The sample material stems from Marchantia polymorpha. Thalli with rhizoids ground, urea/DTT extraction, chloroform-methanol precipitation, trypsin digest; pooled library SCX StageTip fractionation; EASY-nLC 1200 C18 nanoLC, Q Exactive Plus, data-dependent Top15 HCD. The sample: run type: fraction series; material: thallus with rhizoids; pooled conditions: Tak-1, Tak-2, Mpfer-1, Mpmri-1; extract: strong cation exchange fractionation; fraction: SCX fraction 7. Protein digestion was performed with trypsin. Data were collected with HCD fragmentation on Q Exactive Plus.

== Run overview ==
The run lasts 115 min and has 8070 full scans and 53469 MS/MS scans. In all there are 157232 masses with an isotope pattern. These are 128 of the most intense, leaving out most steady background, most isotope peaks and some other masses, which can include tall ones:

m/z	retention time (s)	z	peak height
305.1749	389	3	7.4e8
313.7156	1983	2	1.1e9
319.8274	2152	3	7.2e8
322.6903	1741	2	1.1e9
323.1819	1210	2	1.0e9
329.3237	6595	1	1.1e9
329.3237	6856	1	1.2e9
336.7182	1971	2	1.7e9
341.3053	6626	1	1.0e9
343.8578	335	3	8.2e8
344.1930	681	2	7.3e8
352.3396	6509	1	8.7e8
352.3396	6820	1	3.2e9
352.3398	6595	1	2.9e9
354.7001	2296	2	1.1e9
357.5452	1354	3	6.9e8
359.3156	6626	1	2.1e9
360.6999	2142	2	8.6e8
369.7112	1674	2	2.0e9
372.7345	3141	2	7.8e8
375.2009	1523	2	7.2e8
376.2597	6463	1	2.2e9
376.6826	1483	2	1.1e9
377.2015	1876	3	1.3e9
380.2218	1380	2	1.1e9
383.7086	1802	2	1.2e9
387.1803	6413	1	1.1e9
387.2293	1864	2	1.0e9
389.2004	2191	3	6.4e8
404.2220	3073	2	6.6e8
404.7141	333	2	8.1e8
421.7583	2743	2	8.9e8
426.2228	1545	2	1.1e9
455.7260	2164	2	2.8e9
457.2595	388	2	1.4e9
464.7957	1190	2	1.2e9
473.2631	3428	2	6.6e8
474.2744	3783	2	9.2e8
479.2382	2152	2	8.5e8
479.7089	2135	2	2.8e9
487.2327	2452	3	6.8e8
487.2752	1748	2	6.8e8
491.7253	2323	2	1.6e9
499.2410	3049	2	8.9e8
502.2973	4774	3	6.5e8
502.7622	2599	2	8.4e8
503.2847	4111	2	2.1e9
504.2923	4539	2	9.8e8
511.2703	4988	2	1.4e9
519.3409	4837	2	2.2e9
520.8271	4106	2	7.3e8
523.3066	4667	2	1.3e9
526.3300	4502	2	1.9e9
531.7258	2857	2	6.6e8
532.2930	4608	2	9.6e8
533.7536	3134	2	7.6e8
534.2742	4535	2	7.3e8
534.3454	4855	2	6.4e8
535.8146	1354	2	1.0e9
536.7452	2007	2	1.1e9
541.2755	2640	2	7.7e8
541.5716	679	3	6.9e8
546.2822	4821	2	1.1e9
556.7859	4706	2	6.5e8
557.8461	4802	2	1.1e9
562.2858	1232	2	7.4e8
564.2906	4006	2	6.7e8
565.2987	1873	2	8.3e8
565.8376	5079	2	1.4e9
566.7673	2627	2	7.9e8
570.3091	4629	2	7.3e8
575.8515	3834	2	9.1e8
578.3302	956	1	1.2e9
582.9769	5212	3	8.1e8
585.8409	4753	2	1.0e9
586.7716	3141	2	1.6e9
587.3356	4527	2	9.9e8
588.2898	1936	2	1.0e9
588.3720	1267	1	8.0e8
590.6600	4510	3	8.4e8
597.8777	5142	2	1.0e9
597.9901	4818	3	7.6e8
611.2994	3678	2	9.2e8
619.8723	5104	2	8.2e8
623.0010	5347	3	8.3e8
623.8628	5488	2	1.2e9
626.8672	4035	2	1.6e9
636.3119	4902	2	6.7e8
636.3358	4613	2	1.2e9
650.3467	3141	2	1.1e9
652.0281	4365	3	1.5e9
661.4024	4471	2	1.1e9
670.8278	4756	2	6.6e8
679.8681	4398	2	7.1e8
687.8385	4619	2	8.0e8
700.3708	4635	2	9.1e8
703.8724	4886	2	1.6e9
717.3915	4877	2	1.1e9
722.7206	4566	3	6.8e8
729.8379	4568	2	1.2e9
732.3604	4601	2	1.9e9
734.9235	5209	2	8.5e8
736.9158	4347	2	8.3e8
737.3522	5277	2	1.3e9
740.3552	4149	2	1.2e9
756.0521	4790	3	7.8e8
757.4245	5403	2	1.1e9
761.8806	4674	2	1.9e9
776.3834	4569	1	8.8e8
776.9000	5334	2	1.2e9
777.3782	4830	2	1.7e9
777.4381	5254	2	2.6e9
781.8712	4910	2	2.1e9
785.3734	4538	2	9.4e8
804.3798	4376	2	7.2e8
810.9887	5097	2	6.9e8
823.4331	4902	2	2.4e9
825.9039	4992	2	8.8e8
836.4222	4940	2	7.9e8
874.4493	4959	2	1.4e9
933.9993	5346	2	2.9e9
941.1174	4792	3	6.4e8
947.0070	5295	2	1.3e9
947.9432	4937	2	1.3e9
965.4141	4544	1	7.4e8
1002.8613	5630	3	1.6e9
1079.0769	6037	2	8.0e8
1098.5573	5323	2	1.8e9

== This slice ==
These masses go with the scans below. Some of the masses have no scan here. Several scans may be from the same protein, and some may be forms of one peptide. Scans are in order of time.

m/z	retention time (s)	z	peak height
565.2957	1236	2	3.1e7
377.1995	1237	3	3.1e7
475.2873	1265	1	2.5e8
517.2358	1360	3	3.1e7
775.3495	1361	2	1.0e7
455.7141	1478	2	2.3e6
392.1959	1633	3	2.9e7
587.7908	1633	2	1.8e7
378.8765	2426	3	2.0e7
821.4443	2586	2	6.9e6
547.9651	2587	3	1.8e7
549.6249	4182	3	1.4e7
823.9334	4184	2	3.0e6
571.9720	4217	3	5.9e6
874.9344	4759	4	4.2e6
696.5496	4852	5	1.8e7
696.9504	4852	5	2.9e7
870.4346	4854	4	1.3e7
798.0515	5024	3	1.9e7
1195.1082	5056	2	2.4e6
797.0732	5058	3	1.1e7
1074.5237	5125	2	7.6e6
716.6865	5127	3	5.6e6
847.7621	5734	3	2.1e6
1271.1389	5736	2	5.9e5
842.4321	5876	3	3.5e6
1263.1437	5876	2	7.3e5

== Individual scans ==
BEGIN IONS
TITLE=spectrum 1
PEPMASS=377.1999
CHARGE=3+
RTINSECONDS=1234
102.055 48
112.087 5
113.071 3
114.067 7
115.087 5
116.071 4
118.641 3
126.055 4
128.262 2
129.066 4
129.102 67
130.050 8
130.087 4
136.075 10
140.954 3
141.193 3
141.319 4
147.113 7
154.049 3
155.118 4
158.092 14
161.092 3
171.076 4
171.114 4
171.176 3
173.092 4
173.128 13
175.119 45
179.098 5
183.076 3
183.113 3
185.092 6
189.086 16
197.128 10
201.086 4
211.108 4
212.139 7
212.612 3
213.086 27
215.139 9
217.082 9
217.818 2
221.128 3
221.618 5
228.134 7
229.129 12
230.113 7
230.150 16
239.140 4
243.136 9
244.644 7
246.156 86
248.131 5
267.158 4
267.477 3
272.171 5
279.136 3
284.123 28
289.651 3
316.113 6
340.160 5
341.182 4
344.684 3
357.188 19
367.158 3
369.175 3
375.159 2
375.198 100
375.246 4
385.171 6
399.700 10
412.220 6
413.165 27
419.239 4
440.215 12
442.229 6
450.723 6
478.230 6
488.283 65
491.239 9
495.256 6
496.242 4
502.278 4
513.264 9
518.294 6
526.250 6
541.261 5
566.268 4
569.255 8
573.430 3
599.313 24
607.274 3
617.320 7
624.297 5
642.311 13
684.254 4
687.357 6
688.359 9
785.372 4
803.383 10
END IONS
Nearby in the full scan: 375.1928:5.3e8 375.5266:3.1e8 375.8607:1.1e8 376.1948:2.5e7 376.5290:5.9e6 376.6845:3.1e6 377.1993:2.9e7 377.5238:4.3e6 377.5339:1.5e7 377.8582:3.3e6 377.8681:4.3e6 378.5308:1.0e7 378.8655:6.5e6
Peaks accounted for:
m/z 175.119: y1 +R
m/z 246.156: y2 +A
m/z 375.198: y3 +E
m/z 488.283: y4 +L
m/z 244.644: y4++
m/z 617.320: y5 +E
m/z 688.359: y6 +A
m/z 344.684: y6++
m/z 803.383: y7 +D
m/z 450.723: y8++ +P
m/z 230.150: b2 +TK
m/z 442.229: b4 +PD
m/z 221.618: b4++
m/z 513.264: b5 +A
m/z 642.311: b6 +E
m/z 158.092: y1-NH3
m/z 229.129: y2-NH3
m/z 357.188: y3-H2O
m/z 179.098: y3-H2O++
m/z 599.313: y5-H2O
m/z 785.372: y7-H2O
m/z 212.139: b2-H2O
m/z 212.612: b4-H2O++
m/z 495.256: b5-H2O
m/z 496.242: b5-NH3
m/z 248.131: b5-H2O++
m/z 624.297: b6-H2O
m/z 173.092: AE-CO internal
m/z 183.076: AE-H2O internal
m/z 185.092: PD-CO internal
m/z 201.086: AE internal
m/z 213.086: PD internal
m/z 284.123: PDA internal
m/z 316.113: DAE internal
m/z 341.182: KPD internal
m/z 412.220: KPDA internal
m/z 413.165: PDAE internal
m/z 526.250: PDAEL internal
m/z 102.055: immonium E
m/z 112.087: immonium R-NH3
Possible peptides:
#1 TKPDAELEAR, very strong, 98%

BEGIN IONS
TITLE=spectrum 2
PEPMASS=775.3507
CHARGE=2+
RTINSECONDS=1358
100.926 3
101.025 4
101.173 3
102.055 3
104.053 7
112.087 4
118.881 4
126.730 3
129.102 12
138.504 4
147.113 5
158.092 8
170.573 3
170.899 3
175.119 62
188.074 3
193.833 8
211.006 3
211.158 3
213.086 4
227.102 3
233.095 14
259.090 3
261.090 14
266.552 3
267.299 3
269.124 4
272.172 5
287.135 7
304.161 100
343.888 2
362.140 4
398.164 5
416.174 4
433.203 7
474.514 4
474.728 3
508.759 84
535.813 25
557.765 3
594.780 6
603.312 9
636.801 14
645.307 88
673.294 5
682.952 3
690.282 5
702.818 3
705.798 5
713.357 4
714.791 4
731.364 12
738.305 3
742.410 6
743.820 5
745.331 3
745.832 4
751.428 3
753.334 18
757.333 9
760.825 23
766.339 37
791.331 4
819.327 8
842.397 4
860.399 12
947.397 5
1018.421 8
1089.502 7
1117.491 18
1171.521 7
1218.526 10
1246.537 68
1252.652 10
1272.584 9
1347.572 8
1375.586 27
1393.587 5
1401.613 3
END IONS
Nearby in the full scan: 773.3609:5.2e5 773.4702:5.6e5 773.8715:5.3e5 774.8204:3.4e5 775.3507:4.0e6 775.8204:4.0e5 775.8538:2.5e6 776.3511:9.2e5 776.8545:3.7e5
Peaks accounted for:
m/z 175.119: y1 +R
m/z 304.161: y2 +E
m/z 433.203: y3 +E
m/z 603.312: y5 +AV
m/z 731.364: y6 +Q
m/z 860.399: y7 +E
m/z 508.759: y8++ +R
m/z 594.780: y10++ +GD
m/z 645.307: y11++ +T
m/z 261.090: b2 +ME
m/z 362.140: b3 +T
m/z 690.282: b6 +GDR
m/z 819.327: b7 +E
m/z 947.397: b8 +Q
m/z 1018.421: b9 +A
m/z 1117.491: b10 +V
m/z 1246.537: b11 +E
m/z 1375.586: b12 +E
m/z 158.092: y1-NH3
m/z 287.135: y2-NH3
m/z 416.174: y3-NH3
m/z 713.357: y6-H2O
m/z 842.397: y7-H2O
m/z 557.765: y9-NH3++
m/z 1171.521: y10-NH3
m/z 1272.584: y11-NH3
m/z 636.801: y11-NH3++
m/z 1401.613: y12-NH3
m/z 233.095: a2
m/z 791.331: a7
m/z 1089.502: a10
m/z 766.339: precursor-H2O++
m/z 259.090: EE internal
m/z 102.055: immonium E
m/z 104.053: immonium M
m/z 112.087: immonium R-NH3
Possible peptides:
#1 METGDREQAVEER, very strong, 99%

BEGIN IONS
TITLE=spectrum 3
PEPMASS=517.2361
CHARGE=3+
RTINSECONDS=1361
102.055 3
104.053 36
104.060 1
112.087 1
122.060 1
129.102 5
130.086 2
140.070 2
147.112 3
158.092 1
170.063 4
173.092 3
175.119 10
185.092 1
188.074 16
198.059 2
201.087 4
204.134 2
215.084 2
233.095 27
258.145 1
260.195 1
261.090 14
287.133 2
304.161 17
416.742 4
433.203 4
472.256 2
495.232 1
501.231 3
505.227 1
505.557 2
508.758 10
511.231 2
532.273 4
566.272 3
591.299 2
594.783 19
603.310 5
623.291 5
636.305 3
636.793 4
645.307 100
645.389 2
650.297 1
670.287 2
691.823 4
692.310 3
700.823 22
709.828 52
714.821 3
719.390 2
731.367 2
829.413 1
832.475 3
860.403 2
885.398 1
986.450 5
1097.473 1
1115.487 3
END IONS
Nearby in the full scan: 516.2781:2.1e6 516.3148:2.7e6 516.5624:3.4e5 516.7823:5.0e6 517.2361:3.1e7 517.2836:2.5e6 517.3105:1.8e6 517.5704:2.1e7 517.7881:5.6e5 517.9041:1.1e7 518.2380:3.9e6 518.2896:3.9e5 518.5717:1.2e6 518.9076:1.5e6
The same neutral mass as scan 2, at another charge and at about the same time. The peaks in common include scan 2's y2, y3, y5, y6, y7, y8++, y10++ and y11++.
Peaks accounted for:
m/z 175.119: y1 +R
m/z 304.161: y2 +E
m/z 433.203: y3 +E
m/z 532.273: y4 +V
m/z 603.310: y5 +A
m/z 731.367: y6 +Q
m/z 860.403: y7 +E
m/z 508.758: y8++ +R
m/z 566.272: y9++ +D
m/z 594.783: y10++ +G
m/z 645.307: y11++ +T
m/z 709.828: y12++ +E
m/z 261.090: b2 +ME
m/z 158.092: y1-NH3
m/z 287.133: y2-NH3
m/z 636.305: y11-H2O++
m/z 636.793: y11-NH3++
m/z 700.823: y12-H2O++
m/z 233.095: a2
m/z 511.231: precursor-H2O+++
m/z 102.055: immonium E
m/z 104.053: immonium M
m/z 112.087: immonium R-NH3
Possible peptides:
#1 METGDREQAVEER, very strong, 99%

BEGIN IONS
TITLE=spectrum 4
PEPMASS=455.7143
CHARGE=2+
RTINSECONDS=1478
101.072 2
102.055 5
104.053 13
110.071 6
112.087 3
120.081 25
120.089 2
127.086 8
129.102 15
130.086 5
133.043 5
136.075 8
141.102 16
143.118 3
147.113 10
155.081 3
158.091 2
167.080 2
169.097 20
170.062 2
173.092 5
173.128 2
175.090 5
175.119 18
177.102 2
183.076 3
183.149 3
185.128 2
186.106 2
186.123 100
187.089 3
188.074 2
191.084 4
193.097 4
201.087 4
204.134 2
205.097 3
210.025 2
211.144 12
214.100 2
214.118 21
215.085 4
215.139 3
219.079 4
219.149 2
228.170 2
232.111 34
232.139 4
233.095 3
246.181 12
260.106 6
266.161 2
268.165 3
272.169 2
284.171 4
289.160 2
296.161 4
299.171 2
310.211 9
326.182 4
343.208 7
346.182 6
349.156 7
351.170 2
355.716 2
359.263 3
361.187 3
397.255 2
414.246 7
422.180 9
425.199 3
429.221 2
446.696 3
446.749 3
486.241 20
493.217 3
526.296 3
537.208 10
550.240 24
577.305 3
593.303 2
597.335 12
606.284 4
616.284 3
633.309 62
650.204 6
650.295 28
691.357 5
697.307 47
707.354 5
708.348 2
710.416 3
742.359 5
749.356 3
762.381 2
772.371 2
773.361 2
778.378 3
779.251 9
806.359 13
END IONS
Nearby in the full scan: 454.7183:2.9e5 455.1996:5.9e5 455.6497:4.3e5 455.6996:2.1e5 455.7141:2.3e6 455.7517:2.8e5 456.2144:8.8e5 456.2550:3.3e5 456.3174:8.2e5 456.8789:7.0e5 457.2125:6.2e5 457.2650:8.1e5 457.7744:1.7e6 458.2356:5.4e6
Peaks accounted for:
m/z 175.119: y1 +R
m/z 289.160: y2 +N
m/z 346.182: y3 +G
m/z 493.217: y4 +M[+15.9949]
m/z 550.240: y5 +G
m/z 697.307: y6 +F
m/z 349.156: y6++
m/z 214.118: b2 +NV
m/z 361.187: b3 +F
m/z 158.091: y1-NH3
m/z 429.221: y4-CH4SO
m/z 486.241: y5-CH4SO
m/z 633.309: y6-CH4SO
m/z 186.123: a2
m/z 104.053: immonium M
m/z 112.087: immonium R-NH3
m/z 120.081: immonium F
Possible peptides:
#1 NVFGM[+15.9949]GNR, very strong, 99%

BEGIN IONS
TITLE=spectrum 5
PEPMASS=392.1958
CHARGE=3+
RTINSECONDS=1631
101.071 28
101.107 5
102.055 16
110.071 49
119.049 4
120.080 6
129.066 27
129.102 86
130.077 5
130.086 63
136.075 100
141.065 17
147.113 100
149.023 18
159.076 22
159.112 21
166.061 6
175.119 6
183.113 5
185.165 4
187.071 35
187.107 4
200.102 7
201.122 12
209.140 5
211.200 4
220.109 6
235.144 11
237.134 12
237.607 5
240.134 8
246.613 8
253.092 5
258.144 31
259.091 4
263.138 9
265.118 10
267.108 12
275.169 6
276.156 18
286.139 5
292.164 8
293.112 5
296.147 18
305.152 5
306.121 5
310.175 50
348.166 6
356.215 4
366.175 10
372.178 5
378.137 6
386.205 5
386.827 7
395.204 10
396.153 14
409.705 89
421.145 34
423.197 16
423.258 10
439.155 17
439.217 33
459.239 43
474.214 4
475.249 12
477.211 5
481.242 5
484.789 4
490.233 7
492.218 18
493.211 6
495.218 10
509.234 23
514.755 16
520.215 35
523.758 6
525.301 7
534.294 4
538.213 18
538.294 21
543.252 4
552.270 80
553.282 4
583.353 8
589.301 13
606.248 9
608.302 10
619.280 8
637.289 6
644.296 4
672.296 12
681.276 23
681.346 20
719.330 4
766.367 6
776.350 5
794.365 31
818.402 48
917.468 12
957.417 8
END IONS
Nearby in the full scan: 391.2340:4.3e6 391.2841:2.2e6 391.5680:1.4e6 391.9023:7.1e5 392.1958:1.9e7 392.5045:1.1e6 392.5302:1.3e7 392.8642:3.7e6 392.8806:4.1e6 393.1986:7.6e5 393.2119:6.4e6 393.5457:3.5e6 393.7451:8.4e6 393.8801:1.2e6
Peaks accounted for:
m/z 147.113: y1 +K
m/z 310.175: y2 +Y
m/z 423.258: y3 +I
m/z 681.346: y5 +EE
m/z 818.402: y6 +H
m/z 409.705: y6++
m/z 917.468: y7 +V
m/z 459.239: y7++
m/z 523.758: y8++ +E
m/z 552.270: y9++ +G
m/z 129.066: b2 +AG
m/z 129.102: y1-H2O
m/z 130.086: y1-NH3
m/z 292.164: y2-H2O
m/z 534.294: y4-H2O
m/z 514.755: y8-H2O++
m/z 101.071: a2
m/z 159.076: GE-CO internal
m/z 187.071: GE internal
m/z 209.140: VH-CO internal
m/z 237.134: VH internal
m/z 259.091: EE internal
m/z 267.108: HE internal
m/z 286.139: GEV internal
m/z 348.166: EVH-H2O internal
m/z 366.175: EVH internal
m/z 372.178: EEI internal
m/z 378.137: HEE-H2O internal
m/z 396.153: HEE internal
m/z 423.197: GEVH internal
m/z 495.218: EVHE internal
m/z 509.234: HEEI internal
m/z 101.107: immonium K
m/z 102.055: immonium E
m/z 110.071: immonium H
m/z 136.075: immonium Y
Possible peptides:
#1 AGEVHEEIYK, very strong, 99%

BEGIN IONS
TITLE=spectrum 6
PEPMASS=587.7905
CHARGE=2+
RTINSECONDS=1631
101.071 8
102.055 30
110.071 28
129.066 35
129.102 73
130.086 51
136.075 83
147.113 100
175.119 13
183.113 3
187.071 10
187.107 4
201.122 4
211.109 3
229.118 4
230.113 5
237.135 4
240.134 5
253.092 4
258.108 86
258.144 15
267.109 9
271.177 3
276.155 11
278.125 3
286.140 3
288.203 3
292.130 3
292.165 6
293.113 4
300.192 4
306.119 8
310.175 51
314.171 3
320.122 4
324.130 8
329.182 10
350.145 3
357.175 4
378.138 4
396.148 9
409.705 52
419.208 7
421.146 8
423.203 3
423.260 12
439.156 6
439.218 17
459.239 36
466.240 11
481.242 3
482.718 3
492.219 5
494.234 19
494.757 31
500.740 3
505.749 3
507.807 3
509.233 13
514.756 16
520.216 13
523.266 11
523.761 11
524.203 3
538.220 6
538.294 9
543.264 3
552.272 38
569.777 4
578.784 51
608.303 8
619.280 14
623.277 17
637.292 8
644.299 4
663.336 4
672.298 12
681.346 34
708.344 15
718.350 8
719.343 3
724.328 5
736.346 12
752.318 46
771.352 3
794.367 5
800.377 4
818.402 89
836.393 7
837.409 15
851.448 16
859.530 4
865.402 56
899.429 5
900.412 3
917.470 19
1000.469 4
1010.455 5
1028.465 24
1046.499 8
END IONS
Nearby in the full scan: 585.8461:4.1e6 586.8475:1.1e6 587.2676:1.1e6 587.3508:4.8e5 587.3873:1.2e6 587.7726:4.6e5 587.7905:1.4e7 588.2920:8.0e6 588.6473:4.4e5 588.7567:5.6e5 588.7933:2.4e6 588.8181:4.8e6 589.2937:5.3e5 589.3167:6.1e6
Same neutral mass as scan 5, at another charge and at about the same time. Shared peaks include scan 5's y3, y5, y6, y6++, y7, y7++, y8++ and y9++.
Peaks accounted for:
m/z 147.113: y1 +K
m/z 310.175: y2 +Y
m/z 423.260: y3 +I
m/z 681.346: y5 +EE
m/z 818.402: y6 +H
m/z 409.705: y6++
m/z 917.470: y7 +V
m/z 459.239: y7++
m/z 523.761: y8++ +E
m/z 552.272: y9++ +G
m/z 129.066: b2 +AG
m/z 258.108: b3 +E
m/z 357.175: b4 +V
m/z 494.234: b5 +H
m/z 623.277: b6 +E
m/z 752.318: b7 +E
m/z 865.402: b8 +I
m/z 1028.465: b9 +Y
m/z 129.102: y1-H2O
m/z 130.086: y1-NH3
m/z 292.165: y2-H2O
m/z 663.336: y5-H2O
m/z 514.756: y8-H2O++
m/z 543.264: y9-H2O++
m/z 1010.455: b9-H2O
m/z 101.071: a2
m/z 230.113: a3
m/z 329.182: a4
m/z 466.240: a5
m/z 724.328: a7
m/z 837.409: a8
m/z 1000.469: a9
m/z 578.784: precursor-H2O++
m/z 187.071: GE internal
m/z 201.122: EV-CO internal
m/z 211.109: EV-H2O internal
m/z 229.118: EV internal
m/z 237.135: VH internal
m/z 267.109: HE internal
m/z 286.140: GEV internal
m/z 378.138: HEE-H2O internal
m/z 396.148: HEE internal
m/z 509.233: HEEI internal
m/z 102.055: immonium E
m/z 110.071: immonium H
m/z 136.075: immonium Y
Possible peptides:
#1 AGEVHEEIYK, very strong, 99%

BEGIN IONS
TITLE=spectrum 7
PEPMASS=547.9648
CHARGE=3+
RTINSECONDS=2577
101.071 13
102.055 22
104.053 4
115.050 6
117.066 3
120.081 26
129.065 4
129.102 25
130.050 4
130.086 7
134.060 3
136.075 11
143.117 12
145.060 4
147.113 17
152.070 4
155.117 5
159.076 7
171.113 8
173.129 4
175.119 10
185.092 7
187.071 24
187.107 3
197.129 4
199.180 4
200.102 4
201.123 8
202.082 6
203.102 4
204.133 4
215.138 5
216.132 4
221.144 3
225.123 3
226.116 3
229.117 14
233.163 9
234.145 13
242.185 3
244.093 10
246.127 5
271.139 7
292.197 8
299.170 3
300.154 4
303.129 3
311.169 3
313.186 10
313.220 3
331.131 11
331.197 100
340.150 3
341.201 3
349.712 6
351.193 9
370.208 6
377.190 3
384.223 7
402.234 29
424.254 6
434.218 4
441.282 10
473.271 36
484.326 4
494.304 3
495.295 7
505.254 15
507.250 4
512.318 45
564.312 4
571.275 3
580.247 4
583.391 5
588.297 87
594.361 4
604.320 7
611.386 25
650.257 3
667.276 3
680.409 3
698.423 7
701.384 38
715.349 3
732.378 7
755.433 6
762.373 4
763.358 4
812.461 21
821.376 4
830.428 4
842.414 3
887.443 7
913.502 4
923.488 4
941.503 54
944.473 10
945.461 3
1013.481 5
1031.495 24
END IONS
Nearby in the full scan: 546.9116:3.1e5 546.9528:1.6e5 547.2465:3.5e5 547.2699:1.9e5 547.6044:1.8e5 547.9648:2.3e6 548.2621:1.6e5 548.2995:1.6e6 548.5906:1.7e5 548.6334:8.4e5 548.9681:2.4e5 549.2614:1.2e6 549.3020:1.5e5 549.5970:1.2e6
Peaks accounted for:
m/z 147.113: y1 +K
m/z 234.145: y2 +S
m/z 331.197: y3 +P
m/z 402.234: y4 +A
m/z 473.271: y5 +A
m/z 588.297: y6 +D
m/z 701.384: y7 +L
m/z 351.193: y7++
m/z 830.428: y8 +E
m/z 887.443: y9 +G
m/z 944.473: y10 +G
m/z 1031.495: y11 +S
m/z 242.185: b2 +KL
m/z 313.220: b3 +A
m/z 441.282: b4 +Q
m/z 221.144: b4++
m/z 512.318: b5 +A
m/z 611.386: b6 +V
m/z 698.423: b7 +S
m/z 349.712: b7++
m/z 755.433: b8 +G
m/z 812.461: b9 +G
m/z 941.503: b10 +E
m/z 129.102: y1-H2O
m/z 130.086: y1-NH3
m/z 216.132: y2-H2O
m/z 313.186: y3-H2O
m/z 384.223: y4-H2O
m/z 571.275: y6-NH3
m/z 1013.481: y11-H2O
m/z 507.250: y11-H2O++
m/z 424.254: b4-NH3
m/z 494.304: b5-H2O
m/z 495.295: b5-NH3
m/z 594.361: b6-NH3
m/z 680.409: b7-H2O
m/z 341.201: b7-NH3++
m/z 923.488: b10-H2O
m/z 484.326: a5
m/z 583.391: a6
m/z 913.502: a10
m/z 115.050: GG internal
m/z 117.066: SG-CO internal
m/z 143.117: AV-CO internal
m/z 145.060: SG internal
m/z 159.076: GE-CO internal
m/z 171.113: AV internal
m/z 185.092: PS internal
m/z 187.071: GE internal
m/z 187.107: VS internal
m/z 200.102: AQ internal
m/z 201.123: LD-CO internal
m/z 202.082: SGG internal
m/z 229.117: LD internal
m/z 271.139: AQA internal
m/z 299.170: QAV internal
m/z 300.154: GEL internal
m/z 370.208: AQAV internal
m/z 101.071: immonium Q
m/z 102.055: immonium E
Possible peptides:
#1 KLAQAVSGGELDAAPSK, very strong, 99%
Apparently also in the isolation window: QDHAQSLQQVAMQR [z=3] - y1 175.119, b2 244.093, y3 434.218, y4 505.254, b5 580.247, y5 604.320, b6 667.276, y6 732.378

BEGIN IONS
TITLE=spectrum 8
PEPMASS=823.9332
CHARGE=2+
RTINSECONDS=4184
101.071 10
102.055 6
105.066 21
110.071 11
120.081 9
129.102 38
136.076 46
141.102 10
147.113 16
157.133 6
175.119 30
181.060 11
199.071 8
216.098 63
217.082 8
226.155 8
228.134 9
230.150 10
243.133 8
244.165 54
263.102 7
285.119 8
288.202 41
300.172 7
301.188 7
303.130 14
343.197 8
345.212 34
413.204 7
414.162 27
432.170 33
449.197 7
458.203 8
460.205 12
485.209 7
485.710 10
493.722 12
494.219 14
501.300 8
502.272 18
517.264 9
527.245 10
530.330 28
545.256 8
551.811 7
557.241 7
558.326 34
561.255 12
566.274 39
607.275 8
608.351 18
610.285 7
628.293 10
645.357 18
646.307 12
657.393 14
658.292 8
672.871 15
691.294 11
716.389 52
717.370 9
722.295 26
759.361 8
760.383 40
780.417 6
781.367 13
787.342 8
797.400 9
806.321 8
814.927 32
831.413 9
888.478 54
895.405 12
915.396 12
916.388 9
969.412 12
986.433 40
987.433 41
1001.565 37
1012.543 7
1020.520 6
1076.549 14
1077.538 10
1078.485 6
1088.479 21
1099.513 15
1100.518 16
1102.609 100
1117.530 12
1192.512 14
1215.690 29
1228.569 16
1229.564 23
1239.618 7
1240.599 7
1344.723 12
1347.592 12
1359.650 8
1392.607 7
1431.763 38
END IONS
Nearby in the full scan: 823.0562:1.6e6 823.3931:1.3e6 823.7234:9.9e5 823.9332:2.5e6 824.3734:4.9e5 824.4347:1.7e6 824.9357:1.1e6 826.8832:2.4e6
Peaks accounted for:
m/z 175.119: y1 +R
m/z 288.202: y2 +L
m/z 530.330: y4 +LE
m/z 645.357: y5 +D
m/z 760.383: y6 +D
m/z 888.478: y7 +K
m/z 1001.565: y8 +L
m/z 1102.609: y9 +T
m/z 551.811: y9++
m/z 1215.690: y10 +I
m/z 608.351: y10++
m/z 1344.723: y11 +E
m/z 672.871: y11++
m/z 1431.763: y12 +S
m/z 716.389: y12++
m/z 780.417: y13++ +Q
m/z 216.098: b2 +SQ
m/z 303.130: b3 +S
m/z 432.170: b4 +E
m/z 545.256: b5 +I
m/z 646.307: b6 +T
m/z 1117.530: b10
m/z 1359.650: b12 +LE
m/z 199.071: b2-NH3
m/z 285.119: b3-H2O
m/z 414.162: b4-H2O
m/z 527.245: b5-H2O
m/z 628.293: b6-H2O
m/z 1099.513: b10-H2O
m/z 1100.518: b10-NH3
m/z 517.264: a5
m/z 814.927: precursor-H2O++
m/z 217.082: SE internal
m/z 243.133: EI internal
m/z 101.071: immonium Q
m/z 102.055: immonium E
Possible peptides:
#1 SQSEITLKDDLELR, very strong, 99%

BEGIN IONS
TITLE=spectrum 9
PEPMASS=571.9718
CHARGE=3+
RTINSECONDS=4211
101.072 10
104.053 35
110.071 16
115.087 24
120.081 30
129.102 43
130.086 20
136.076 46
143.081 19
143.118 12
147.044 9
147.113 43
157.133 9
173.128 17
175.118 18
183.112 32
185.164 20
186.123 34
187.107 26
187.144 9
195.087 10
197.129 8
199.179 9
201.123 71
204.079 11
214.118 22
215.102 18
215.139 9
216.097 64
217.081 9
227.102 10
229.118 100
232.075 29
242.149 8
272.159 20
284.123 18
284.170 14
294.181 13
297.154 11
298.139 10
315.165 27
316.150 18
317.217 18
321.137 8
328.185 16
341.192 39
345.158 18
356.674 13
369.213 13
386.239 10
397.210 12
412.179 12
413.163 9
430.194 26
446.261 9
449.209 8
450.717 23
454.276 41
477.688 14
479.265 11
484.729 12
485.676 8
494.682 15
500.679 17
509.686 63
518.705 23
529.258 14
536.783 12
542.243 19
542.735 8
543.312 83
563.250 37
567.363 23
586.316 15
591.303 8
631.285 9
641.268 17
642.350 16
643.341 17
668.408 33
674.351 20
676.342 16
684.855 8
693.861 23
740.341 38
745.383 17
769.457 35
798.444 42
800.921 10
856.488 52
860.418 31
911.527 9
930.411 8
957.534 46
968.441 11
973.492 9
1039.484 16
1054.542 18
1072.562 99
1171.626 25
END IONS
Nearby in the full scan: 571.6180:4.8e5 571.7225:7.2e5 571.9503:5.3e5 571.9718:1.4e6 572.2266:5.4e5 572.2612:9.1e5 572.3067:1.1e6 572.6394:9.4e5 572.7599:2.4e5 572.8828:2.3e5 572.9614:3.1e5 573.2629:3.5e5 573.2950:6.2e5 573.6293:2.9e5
Peaks accounted for:
m/z 175.118: y1 +R
m/z 973.492: y9
m/z 1072.562: y10 +V
m/z 536.783: y10++
m/z 693.861: y14++
m/z 229.118: b2 +LD
m/z 328.185: b3 +V
m/z 642.350: b7
m/z 1054.542: y10-H2O
m/z 684.855: y14-H2O++
m/z 201.123: a2
Possible peptides:
#1 LDVLGGSVDAGEIAELR, very weak, 35%
#2 other, moderate, 65%

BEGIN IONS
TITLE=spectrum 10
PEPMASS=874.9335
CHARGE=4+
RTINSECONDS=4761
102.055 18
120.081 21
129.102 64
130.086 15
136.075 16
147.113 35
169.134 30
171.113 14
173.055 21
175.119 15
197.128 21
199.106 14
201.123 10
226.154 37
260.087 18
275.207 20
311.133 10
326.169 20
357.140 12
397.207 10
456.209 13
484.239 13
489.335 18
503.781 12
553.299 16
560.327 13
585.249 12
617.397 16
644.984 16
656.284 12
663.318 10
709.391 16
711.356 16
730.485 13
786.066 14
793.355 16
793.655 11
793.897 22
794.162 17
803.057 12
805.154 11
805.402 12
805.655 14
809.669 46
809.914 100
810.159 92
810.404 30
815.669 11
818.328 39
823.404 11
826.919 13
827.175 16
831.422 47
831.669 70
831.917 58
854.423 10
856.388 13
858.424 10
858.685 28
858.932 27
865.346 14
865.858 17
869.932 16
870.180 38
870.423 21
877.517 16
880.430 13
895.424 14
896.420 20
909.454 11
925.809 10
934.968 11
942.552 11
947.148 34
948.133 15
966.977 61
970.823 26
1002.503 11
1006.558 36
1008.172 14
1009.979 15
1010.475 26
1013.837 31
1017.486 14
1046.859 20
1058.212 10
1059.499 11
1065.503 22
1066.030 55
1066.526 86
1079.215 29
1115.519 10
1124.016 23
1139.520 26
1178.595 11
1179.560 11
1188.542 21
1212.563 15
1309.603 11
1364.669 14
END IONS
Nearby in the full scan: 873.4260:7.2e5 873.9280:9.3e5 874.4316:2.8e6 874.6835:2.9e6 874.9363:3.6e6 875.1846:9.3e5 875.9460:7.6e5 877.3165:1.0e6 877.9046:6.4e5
Peaks accounted for:
m/z 147.113: y1 +K
m/z 275.207: y2 +K
m/z 489.335: y4 +TL
m/z 617.397: y5 +Q
m/z 730.485: y6 +L
m/z 877.517: y7 +M[+15.9949]
m/z 1006.558: y8 +E
m/z 503.781: y8++
m/z 560.327: y9++ +L
m/z 966.977: y16++
m/z 644.984: y16+++
m/z 1017.486: y17++ +T
m/z 1066.030: y18++ +P
m/z 1178.595: y20++ +PK
m/z 786.066: y20+++
m/z 947.148: y24+++
m/z 970.823: y25+++ +A
m/z 1013.837: y26+++ +E
m/z 1046.859: y27+++ +V
m/z 1079.215: y28+++ +P
m/z 831.422: y29++++ +S
m/z 173.055: b2 +GD
m/z 260.087: b3 +S
m/z 357.140: b4 +P
m/z 456.209: b5 +V
m/z 585.249: b6 +E
m/z 656.284: b7 +A
m/z 1010.475: b10 +PKE
m/z 1139.520: b11 +E
m/z 1364.669: b13 +PK
m/z 1124.016: b21++
m/z 1188.542: b22++ +E
m/z 1309.603: b24++ +LE
m/z 129.102: y1-H2O
m/z 130.086: y1-NH3
m/z 909.454: y15-H2O++
m/z 869.932: precursor-H2O++++
m/z 870.180: precursor-NH3++++
m/z 326.169: PVE internal
m/z 397.207: PVEA internal
m/z 484.239: PKEE internal
m/z 709.391: PKEEPK internal
m/z 102.055: immonium E
m/z 831.669: y29++++ isotope
m/z 831.917: y29++++ 2nd isotope
m/z 870.423: precursor-NH3++++ isotope
m/z 1066.526: y18++ isotope
Possible peptides:
#1 GDSPVEAPKEEPKPTPEDDLDELEM[+15.9949]LQTLKK with an M+2 precursor, very strong, 99%

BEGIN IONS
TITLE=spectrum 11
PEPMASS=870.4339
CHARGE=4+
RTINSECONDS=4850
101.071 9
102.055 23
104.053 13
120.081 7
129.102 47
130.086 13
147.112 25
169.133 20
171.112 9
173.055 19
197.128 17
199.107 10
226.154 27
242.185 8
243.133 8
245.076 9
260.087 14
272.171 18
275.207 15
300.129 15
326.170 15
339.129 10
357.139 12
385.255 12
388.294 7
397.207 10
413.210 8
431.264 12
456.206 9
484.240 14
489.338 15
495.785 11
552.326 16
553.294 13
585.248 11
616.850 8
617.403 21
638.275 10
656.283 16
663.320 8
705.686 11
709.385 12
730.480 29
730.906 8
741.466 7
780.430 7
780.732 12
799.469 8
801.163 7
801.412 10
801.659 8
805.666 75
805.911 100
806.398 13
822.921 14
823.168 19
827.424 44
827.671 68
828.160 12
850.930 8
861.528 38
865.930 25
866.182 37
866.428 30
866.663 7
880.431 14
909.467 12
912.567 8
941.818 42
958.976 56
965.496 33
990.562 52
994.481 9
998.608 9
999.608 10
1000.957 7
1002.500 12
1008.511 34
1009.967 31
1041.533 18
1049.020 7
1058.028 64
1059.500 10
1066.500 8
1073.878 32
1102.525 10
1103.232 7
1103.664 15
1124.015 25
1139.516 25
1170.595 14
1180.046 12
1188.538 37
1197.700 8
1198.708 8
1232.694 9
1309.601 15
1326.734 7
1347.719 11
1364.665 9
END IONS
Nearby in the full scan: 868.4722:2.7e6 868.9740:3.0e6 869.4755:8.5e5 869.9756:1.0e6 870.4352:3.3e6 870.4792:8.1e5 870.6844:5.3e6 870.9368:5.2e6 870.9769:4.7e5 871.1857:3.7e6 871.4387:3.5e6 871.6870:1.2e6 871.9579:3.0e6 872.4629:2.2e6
Peaks accounted for:
m/z 147.112: y1 +K
m/z 275.207: y2 +K
m/z 388.294: y3 +L
m/z 489.338: y4 +T
m/z 617.403: y5 +Q
m/z 730.480: y6 +L
m/z 861.528: y7 +M
m/z 431.264: y7++
m/z 990.562: y8 +E
m/z 495.785: y8++
m/z 552.326: y9++ +L
m/z 1232.694: y10 +E
m/z 616.850: y10++
m/z 1347.719: y11 +D
m/z 730.906: y12++ +L
m/z 958.976: y16++
m/z 1058.028: y18++ +PT
m/z 705.686: y18+++
m/z 1170.595: y20++ +PK
m/z 780.732: y20+++
m/z 909.467: y23+++ +KEE
m/z 941.818: y24+++ +P
m/z 965.496: y25+++ +A
m/z 1008.511: y26+++ +E
m/z 1041.533: y27+++ +V
m/z 1073.878: y28+++ +P
m/z 805.666: y28++++
m/z 827.424: y29++++ +S
m/z 173.055: b2 +GD
m/z 260.087: b3 +S
m/z 357.139: b4 +P
m/z 456.206: b5 +V
m/z 585.248: b6 +E
m/z 656.283: b7 +A
m/z 1139.516: b11
m/z 1364.665: b13 +PK
m/z 1009.967: b19++
m/z 1066.500: b20++ +L
m/z 1124.015: b21++ +D
m/z 1188.538: b22++ +E
m/z 1309.601: b24++ +LE
m/z 129.102: y1-H2O
m/z 130.086: y1-NH3
m/z 1049.020: y18-H2O++
m/z 339.129: b4-H2O
m/z 638.275: b7-H2O
m/z 1000.957: b19-H2O++
m/z 865.930: precursor-H2O++++
m/z 866.182: precursor-NH3++++
m/z 169.133: PV-CO internal
m/z 171.112: PT-CO internal
m/z 197.128: PV internal
m/z 199.107: PT internal
m/z 226.154: PK internal
m/z 242.185: LK internal
m/z 243.133: EL internal
m/z 245.076: ED internal
m/z 326.170: PVE internal
m/z 397.207: PVEA internal
m/z 484.240: PKEE internal
m/z 709.385: PKEEPK internal
m/z 101.071: immonium Q
m/z 102.055: immonium E
m/z 104.053: immonium M
m/z 805.911: y28++++ isotope
m/z 827.671: y29++++ isotope
m/z 866.428: precursor-NH3++++ isotope
Possible peptides:
#1 GDSPVEAPKEEPKPTPEDDLDELEMLQTLKK, very strong, 99%

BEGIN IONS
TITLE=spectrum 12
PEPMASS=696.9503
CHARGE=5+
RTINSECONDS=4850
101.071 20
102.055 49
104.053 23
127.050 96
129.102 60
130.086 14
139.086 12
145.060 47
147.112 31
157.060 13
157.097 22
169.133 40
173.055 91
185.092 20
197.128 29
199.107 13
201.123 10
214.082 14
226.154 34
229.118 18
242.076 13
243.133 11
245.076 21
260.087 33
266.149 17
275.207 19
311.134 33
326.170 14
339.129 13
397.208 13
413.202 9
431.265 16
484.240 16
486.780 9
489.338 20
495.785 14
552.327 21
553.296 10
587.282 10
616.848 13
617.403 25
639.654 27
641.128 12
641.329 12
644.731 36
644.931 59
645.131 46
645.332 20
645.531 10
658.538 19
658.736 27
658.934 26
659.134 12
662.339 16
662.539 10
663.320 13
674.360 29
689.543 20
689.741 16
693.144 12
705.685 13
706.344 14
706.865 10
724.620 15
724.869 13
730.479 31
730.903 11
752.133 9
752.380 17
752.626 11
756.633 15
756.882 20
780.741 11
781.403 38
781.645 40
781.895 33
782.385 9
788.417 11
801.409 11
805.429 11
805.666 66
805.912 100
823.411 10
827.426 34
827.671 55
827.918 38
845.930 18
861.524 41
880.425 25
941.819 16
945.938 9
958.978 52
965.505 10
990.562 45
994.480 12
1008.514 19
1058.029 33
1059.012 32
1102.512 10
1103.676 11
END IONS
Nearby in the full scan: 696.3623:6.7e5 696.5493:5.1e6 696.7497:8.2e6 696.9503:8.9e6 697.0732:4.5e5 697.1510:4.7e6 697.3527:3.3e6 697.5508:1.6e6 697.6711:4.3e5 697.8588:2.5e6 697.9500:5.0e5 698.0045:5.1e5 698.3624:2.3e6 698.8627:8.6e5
Peaks accounted for:
m/z 147.112: y1 +K
m/z 275.207: y2 +K
m/z 489.338: y4 +TL
m/z 617.403: y5 +Q
m/z 730.479: y6 +L
m/z 861.524: y7 +M
m/z 431.265: y7++
m/z 990.562: y8 +E
m/z 495.785: y8++
m/z 552.327: y9++ +L
m/z 616.848: y10++ +E
m/z 674.360: y11++ +D
m/z 730.903: y12++ +L
m/z 788.417: y13++ +D
m/z 845.930: y14++ +D
m/z 958.978: y16++ +PE
m/z 639.654: y16+++
m/z 1058.029: y18++ +PT
m/z 705.685: y18+++
m/z 780.741: y20+++ +PK
m/z 941.819: y24+++
m/z 1008.514: y26+++ +EA
m/z 644.731: y28^5 +PV
m/z 173.055: b2 +GD
m/z 260.087: b3 +S
m/z 129.102: y1-H2O
m/z 130.086: y1-NH3
m/z 486.780: y8-H2O++
m/z 242.076: b3-H2O
m/z 339.129: b4-H2O
m/z 145.060: a2
m/z 693.144: precursor-NH3^5
m/z 326.170: PVE internal
m/z 397.208: PVEA internal
m/z 413.202: SPVE internal
m/z 484.240: PKEE internal
m/z 101.071: immonium Q
m/z 102.055: immonium E
m/z 104.053: immonium M
m/z 644.931: y28^5 isotope
m/z 645.131: y28^5 2nd isotope
m/z 645.332: y28^5 3rd isotope
Possible peptides:
#1 GDSPVEAPKEEPKPTPEDDLDELEMLQTLKK with an M+2 precursor, very strong, 99%

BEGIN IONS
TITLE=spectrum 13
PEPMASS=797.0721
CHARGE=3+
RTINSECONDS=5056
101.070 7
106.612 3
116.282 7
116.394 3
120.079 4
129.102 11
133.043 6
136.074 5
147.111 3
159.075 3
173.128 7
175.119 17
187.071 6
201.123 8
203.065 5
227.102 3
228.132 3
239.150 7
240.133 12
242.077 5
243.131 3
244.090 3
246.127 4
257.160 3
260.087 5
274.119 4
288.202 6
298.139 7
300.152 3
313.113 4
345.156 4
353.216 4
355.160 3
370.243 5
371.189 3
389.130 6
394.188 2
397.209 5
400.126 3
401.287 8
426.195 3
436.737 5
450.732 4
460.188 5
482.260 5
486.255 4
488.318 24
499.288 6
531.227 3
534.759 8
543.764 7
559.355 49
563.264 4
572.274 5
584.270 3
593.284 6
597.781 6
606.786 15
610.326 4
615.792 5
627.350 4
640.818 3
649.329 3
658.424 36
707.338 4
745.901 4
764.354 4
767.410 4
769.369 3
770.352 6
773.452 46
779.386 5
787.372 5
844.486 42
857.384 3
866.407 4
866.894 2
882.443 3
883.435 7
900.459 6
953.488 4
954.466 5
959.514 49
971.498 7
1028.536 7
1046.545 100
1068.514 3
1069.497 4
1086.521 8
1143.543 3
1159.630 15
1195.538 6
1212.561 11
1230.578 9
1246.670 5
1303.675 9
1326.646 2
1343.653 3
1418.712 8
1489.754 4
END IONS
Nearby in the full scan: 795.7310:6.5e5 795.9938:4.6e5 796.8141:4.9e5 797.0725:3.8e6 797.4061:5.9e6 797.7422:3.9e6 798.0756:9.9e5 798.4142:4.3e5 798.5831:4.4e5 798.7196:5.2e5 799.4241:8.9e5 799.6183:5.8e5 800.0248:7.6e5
Peaks accounted for:
m/z 175.119: y1 +R
m/z 288.202: y2 +L
m/z 401.287: y3 +L
m/z 488.318: y4 +S
m/z 559.355: y5 +A
m/z 658.424: y6 +V
m/z 773.452: y7 +D
m/z 844.486: y8 +A
m/z 959.514: y9 +D
m/z 1046.545: y10 +S
m/z 1159.630: y11 +L
m/z 1246.670: y12 +S
m/z 1303.675: y13 +G
m/z 1418.712: y14 +D
m/z 1489.754: y15 +A
m/z 257.160: b2 +QK
m/z 370.243: b3 +L
m/z 499.288: b4 +E
m/z 627.350: b5 +Q
m/z 787.372: b6 +C[+57.0215]
m/z 394.188: b6++
m/z 900.459: b7 +L
m/z 450.732: b7++
m/z 971.498: b8 +A
m/z 486.255: b8++
m/z 1086.521: b9 +D
m/z 543.764: b9++
m/z 1143.543: b10 +G
m/z 572.274: b10++
m/z 1230.578: b11 +S
m/z 615.792: b11++
m/z 1343.653: b12 +L
m/z 1028.536: y10-H2O
m/z 239.150: b2-H2O
m/z 240.133: b2-NH3
m/z 120.079: b2-H2O++
m/z 353.216: b3-NH3
m/z 482.260: b4-NH3
m/z 610.326: b5-NH3
m/z 769.369: b6-H2O
m/z 770.352: b6-NH3
m/z 882.443: b7-H2O
m/z 883.435: b7-NH3
m/z 953.488: b8-H2O
m/z 954.466: b8-NH3
m/z 1068.514: b9-H2O
m/z 1069.497: b9-NH3
m/z 534.759: b9-H2O++
m/z 563.264: b10-H2O++
m/z 1212.561: b11-H2O
m/z 606.786: b11-H2O++
m/z 1326.646: b12-NH3
m/z 707.338: b13-NH3++
m/z 764.354: b14-H2O++
m/z 857.384: b16-H2O++
m/z 101.070: a1
m/z 159.075: AS internal
m/z 173.128: SL-CO internal
m/z 187.071: AD internal
m/z 201.123: SL internal
m/z 203.065: SD internal
m/z 242.077: DGS-H2O internal
m/z 244.090: ADG internal
m/z 246.127: C[+57.0215]L-CO internal
m/z 260.087: DGS internal
m/z 274.119: C[+57.0215]L internal
m/z 345.156: C[+57.0215]LA internal
m/z 371.189: LEQ internal
m/z 389.130: SDAD internal
m/z 460.188: C[+57.0215]LAD internal
m/z 133.043: immonium C(cam)
Possible peptides:
#1 QKLEQC[+57.0215]LADGSLSDADVASLLR, very strong, 99%

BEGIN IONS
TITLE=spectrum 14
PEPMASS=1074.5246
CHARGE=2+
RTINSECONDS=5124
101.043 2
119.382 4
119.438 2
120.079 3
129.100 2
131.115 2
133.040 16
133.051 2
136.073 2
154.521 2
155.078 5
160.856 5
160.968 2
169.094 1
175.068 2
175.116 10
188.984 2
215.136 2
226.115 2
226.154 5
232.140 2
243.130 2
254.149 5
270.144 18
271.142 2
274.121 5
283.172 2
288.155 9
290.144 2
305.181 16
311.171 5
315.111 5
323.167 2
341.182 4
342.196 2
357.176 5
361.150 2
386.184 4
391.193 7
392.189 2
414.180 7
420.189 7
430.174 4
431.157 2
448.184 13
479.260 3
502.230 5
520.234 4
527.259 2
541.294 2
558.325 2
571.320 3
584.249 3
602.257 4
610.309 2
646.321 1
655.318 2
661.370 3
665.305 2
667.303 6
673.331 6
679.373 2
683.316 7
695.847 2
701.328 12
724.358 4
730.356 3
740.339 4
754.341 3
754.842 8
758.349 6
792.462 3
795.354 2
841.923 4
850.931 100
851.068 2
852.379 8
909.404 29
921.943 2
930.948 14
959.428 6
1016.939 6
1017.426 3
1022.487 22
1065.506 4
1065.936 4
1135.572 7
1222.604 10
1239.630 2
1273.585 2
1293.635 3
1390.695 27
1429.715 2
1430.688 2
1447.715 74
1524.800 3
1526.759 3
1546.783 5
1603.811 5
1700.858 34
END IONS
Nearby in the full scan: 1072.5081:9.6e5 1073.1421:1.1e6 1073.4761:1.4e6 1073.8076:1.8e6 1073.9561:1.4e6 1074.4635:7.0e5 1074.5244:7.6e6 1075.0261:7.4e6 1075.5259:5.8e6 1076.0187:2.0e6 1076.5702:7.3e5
Peaks accounted for:
m/z 290.144: y2 +DR
m/z 391.193: y3 +T
m/z 520.234: y4 +E
m/z 667.303: y5 +F
m/z 795.354: y6 +Q
m/z 852.379: y7 +G
m/z 909.404: y8 +G
m/z 1022.487: y9 +L
m/z 1135.572: y10 +I
m/z 1222.604: y11 +S
m/z 1293.635: y12 +A
m/z 1390.695: y13 +P
m/z 695.847: y13++
m/z 1447.715: y14 +G
m/z 724.358: y14++
m/z 1546.783: y15 +V
m/z 1603.811: y16 +G
m/z 1700.858: y17 +P
m/z 850.931: y17++
m/z 930.948: y18++ +C[+57.0215]
m/z 288.155: b3 +SSL
m/z 448.184: b4 +C[+57.0215]
m/z 602.257: b6 +PG
m/z 701.328: b7 +V
m/z 758.349: b8 +G
m/z 1239.630: b13
m/z 502.230: y4-H2O
m/z 1429.715: y14-H2O
m/z 1430.688: y14-NH3
m/z 841.923: y17-H2O++
m/z 921.943: y18-H2O++
m/z 270.144: b3-H2O
m/z 430.174: b4-H2O
m/z 584.249: b6-H2O
m/z 683.316: b7-H2O
m/z 740.339: b8-H2O
m/z 420.189: a4
m/z 673.331: a7
m/z 730.356: a8
m/z 1065.506: precursor-H2O++
m/z 254.149: PGV internal
m/z 274.121: LC[+57.0215] internal
m/z 311.171: PGVG internal
m/z 315.111: C[+57.0215]PG internal
m/z 414.180: C[+57.0215]PGV internal
m/z 479.260: PGVGPA internal
m/z 120.079: immonium F
Possible peptides:
#1 SSLC[+57.0215]PGVGPASILGGQFETDR, very strong, 99%

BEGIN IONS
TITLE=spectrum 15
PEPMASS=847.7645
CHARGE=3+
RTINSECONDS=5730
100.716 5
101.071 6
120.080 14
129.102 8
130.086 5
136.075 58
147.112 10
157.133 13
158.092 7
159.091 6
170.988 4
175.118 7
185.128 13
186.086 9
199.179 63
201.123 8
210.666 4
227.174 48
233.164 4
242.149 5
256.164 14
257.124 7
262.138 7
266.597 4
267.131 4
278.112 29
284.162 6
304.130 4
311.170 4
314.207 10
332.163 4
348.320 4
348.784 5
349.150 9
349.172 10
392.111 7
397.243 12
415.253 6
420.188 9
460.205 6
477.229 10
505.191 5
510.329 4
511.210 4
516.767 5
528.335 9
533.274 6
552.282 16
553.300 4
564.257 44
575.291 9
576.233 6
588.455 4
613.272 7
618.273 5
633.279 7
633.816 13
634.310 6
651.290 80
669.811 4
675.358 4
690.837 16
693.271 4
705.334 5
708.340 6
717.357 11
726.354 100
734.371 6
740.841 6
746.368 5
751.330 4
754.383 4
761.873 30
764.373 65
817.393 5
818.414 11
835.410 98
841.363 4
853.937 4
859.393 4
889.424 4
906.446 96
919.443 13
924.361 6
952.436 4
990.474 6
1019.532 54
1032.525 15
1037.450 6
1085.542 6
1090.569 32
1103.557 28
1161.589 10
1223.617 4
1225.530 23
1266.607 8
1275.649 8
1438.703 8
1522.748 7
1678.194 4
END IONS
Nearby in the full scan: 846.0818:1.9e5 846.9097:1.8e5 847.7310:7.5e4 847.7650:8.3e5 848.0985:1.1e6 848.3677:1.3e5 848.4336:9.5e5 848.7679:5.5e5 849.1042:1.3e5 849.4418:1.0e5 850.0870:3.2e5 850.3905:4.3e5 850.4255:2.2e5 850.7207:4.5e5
Peaks accounted for:
m/z 147.112: y1 +K
m/z 262.138: y2 +D
m/z 349.172: y3 +S
m/z 477.229: y4 +Q
m/z 564.257: y5 +S
m/z 651.290: y6 +S
m/z 764.373: y7 +L
m/z 835.410: y8 +A
m/z 906.446: y9 +A
m/z 1019.532: y10 +L
m/z 1090.569: y11 +A
m/z 1275.649: y13 +NA
m/z 1438.703: y14 +Y
m/z 227.174: b2 +II
m/z 314.207: b3 +S
m/z 415.253: b4 +T
m/z 528.335: b5 +L
m/z 919.443: b8 +DEM[+15.9949]
m/z 1032.525: b9 +L
m/z 1103.557: b10 +A
m/z 1266.607: b11 +Y
m/z 1522.748: b14 +NAA
m/z 129.102: y1-H2O
m/z 130.086: y1-NH3
m/z 460.205: y4-NH3
m/z 633.279: y6-H2O
m/z 746.368: y7-H2O
m/z 817.393: y8-H2O
m/z 889.424: y9-NH3
m/z 397.243: b4-H2O
m/z 510.329: b5-H2O
m/z 1085.542: b10-H2O
m/z 199.179: a2
m/z 157.133: LA-CO internal
m/z 158.092: NA-CO internal
m/z 185.128: LA internal
m/z 186.086: NA internal
m/z 201.123: IS internal
m/z 256.164: AAL internal
m/z 257.124: NAA internal
m/z 278.112: YN internal
m/z 332.163: M[+15.9949]LA internal
m/z 349.150: AYN internal
m/z 392.111: DEM[+15.9949] internal
m/z 420.188: AYNA internal
m/z 505.191: LDEM[+15.9949] internal
m/z 101.071: immonium Q
m/z 136.075: immonium Y
Possible peptides:
#1 IISTLDEM[+15.9949]LAYNAALAALSSQSDK, very strong, 99%

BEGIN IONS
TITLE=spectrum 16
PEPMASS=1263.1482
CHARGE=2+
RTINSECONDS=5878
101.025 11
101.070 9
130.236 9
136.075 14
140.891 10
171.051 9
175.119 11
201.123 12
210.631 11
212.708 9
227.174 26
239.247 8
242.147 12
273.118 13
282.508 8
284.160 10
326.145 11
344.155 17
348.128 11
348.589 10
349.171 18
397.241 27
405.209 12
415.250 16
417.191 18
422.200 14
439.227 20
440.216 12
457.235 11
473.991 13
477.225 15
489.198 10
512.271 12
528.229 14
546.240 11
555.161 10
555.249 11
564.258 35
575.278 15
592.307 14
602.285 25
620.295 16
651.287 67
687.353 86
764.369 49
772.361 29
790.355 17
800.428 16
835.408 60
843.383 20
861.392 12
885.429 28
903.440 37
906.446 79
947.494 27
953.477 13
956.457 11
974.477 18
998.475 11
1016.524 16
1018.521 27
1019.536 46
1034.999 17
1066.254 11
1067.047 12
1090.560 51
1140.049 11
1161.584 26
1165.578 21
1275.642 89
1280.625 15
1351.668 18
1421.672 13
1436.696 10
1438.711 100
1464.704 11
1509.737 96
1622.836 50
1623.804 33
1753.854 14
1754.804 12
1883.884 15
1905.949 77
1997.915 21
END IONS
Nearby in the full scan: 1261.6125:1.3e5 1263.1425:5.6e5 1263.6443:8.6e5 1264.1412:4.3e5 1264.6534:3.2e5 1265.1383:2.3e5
Compared with scan 15, this peptide measures about 15.99 Da lighter. Shared peaks include that scan's y6, y7, y8, y9, y10, y11, y13 and y14. Moved by the same mass: scan 15's b8 to 903.440, b9 to 1016.524.
Peaks accounted for:
m/z 349.171: y3 +SDK
m/z 477.225: y4 +Q
m/z 564.258: y5 +S
m/z 651.287: y6 +S
m/z 764.369: y7 +L
m/z 835.408: y8 +A
m/z 906.446: y9 +A
m/z 1019.536: y10 +L
m/z 1090.560: y11 +A
m/z 1161.584: y12 +A
m/z 1275.642: y13 +N
m/z 1438.711: y14 +Y
m/z 1509.737: y15 +A
m/z 1622.836: y16 +L
m/z 1753.854: y17 +M
m/z 1997.915: y19 +DE
m/z 227.174: b2 +II
m/z 415.250: b4 +ST
m/z 903.440: b8
m/z 1016.524: b9 +L
m/z 546.240: y5-H2O
m/z 1421.672: y14-NH3
m/z 397.241: b4-H2O
m/z 885.429: b8-H2O
m/z 201.123: IS internal
m/z 417.191: STLD internal
m/z 489.198: LDEM internal
m/z 101.070: immonium Q
m/z 136.075: immonium Y
Possible peptides:
#1 IISTLDEMLAYNAALAALSSQSDK, very strong, 99%

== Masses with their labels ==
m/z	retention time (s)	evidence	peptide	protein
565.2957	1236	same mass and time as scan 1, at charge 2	TKPDAELEAR	Uncharacterized protein (A0A176VYW6)
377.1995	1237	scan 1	TKPDAELEAR	Uncharacterized protein (A0A176VYW6)
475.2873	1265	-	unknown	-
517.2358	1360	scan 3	METGDREQAVEER	Uncharacterized protein (A0A176VYW6)
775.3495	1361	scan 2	METGDREQAVEER	Uncharacterized protein (A0A176VYW6)
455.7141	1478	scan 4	NVFGM[+15.9949]GNR	Uncharacterized protein (A0A176VYW6)
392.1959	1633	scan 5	AGEVHEEIYK	Uncharacterized protein (A0A176VYW6)
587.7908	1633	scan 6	AGEVHEEIYK	Uncharacterized protein (A0A176VYW6)
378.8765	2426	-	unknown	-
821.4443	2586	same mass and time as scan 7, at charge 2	KLAQAVSGGELDAAPSK	Uncharacterized protein (A0A176VYW6)
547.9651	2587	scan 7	KLAQAVSGGELDAAPSK	Uncharacterized protein (A0A176VYW6)
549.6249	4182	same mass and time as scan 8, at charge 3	SQSEITLKDDLELR	Uncharacterized protein (A0A176VYW6)
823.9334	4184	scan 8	SQSEITLKDDLELR	Uncharacterized protein (A0A176VYW6)
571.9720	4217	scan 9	LDVLGGSVDAGEIAELR (only a guess)	Uncharacterized protein (A0A176VYW6), if the peptide is right
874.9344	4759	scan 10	GDSPVEAPKEEPKPTPEDDLDELEM[+15.9949]LQTLKK with an M+2 precursor	Uncharacterized protein (A0A176VYW6)
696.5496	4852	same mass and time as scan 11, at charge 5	GDSPVEAPKEEPKPTPEDDLDELEMLQTLKK	Uncharacterized protein (A0A176VYW6)
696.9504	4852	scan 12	GDSPVEAPKEEPKPTPEDDLDELEMLQTLKK with an M+2 precursor	Uncharacterized protein (A0A176VYW6)
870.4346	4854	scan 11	GDSPVEAPKEEPKPTPEDDLDELEMLQTLKK	Uncharacterized protein (A0A176VYW6)
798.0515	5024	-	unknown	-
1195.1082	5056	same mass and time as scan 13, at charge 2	QKLEQC[+57.0215]LADGSLSDADVASLLR	Uncharacterized protein (A0A176VYW6)
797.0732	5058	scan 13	QKLEQC[+57.0215]LADGSLSDADVASLLR	Uncharacterized protein (A0A176VYW6)
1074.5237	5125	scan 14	SSLC[+57.0215]PGVGPASILGGQFETDR	Uncharacterized protein (A0A176VYW6)
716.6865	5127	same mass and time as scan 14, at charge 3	SSLC[+57.0215]PGVGPASILGGQFETDR	Uncharacterized protein (A0A176VYW6)
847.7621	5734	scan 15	IISTLDEM[+15.9949]LAYNAALAALSSQSDK	Uncharacterized protein (A0A176VYW6)
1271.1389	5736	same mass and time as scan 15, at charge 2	IISTLDEM[+15.9949]LAYNAALAALSSQSDK	Uncharacterized protein (A0A176VYW6)
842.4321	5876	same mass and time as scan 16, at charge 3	IISTLDEMLAYNAALAALSSQSDK	Uncharacterized protein (A0A176VYW6)
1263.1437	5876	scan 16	IISTLDEMLAYNAALAALSSQSDK	Uncharacterized protein (A0A176VYW6)

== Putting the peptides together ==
- Scans 1, 2, 3, 4, 5, 6, 7, 8, 10, 11, 12, 13, 14, 15 and 16: 10 peptides of Uncharacterized protein (AXG93_1712s1150, A0A176VYW6). These scans cover residues 255-267, 382-426, 461-468, 485-501, 519-550, 663-703 and 708-721 of its 1023 residues. Scan 9 may belong here too.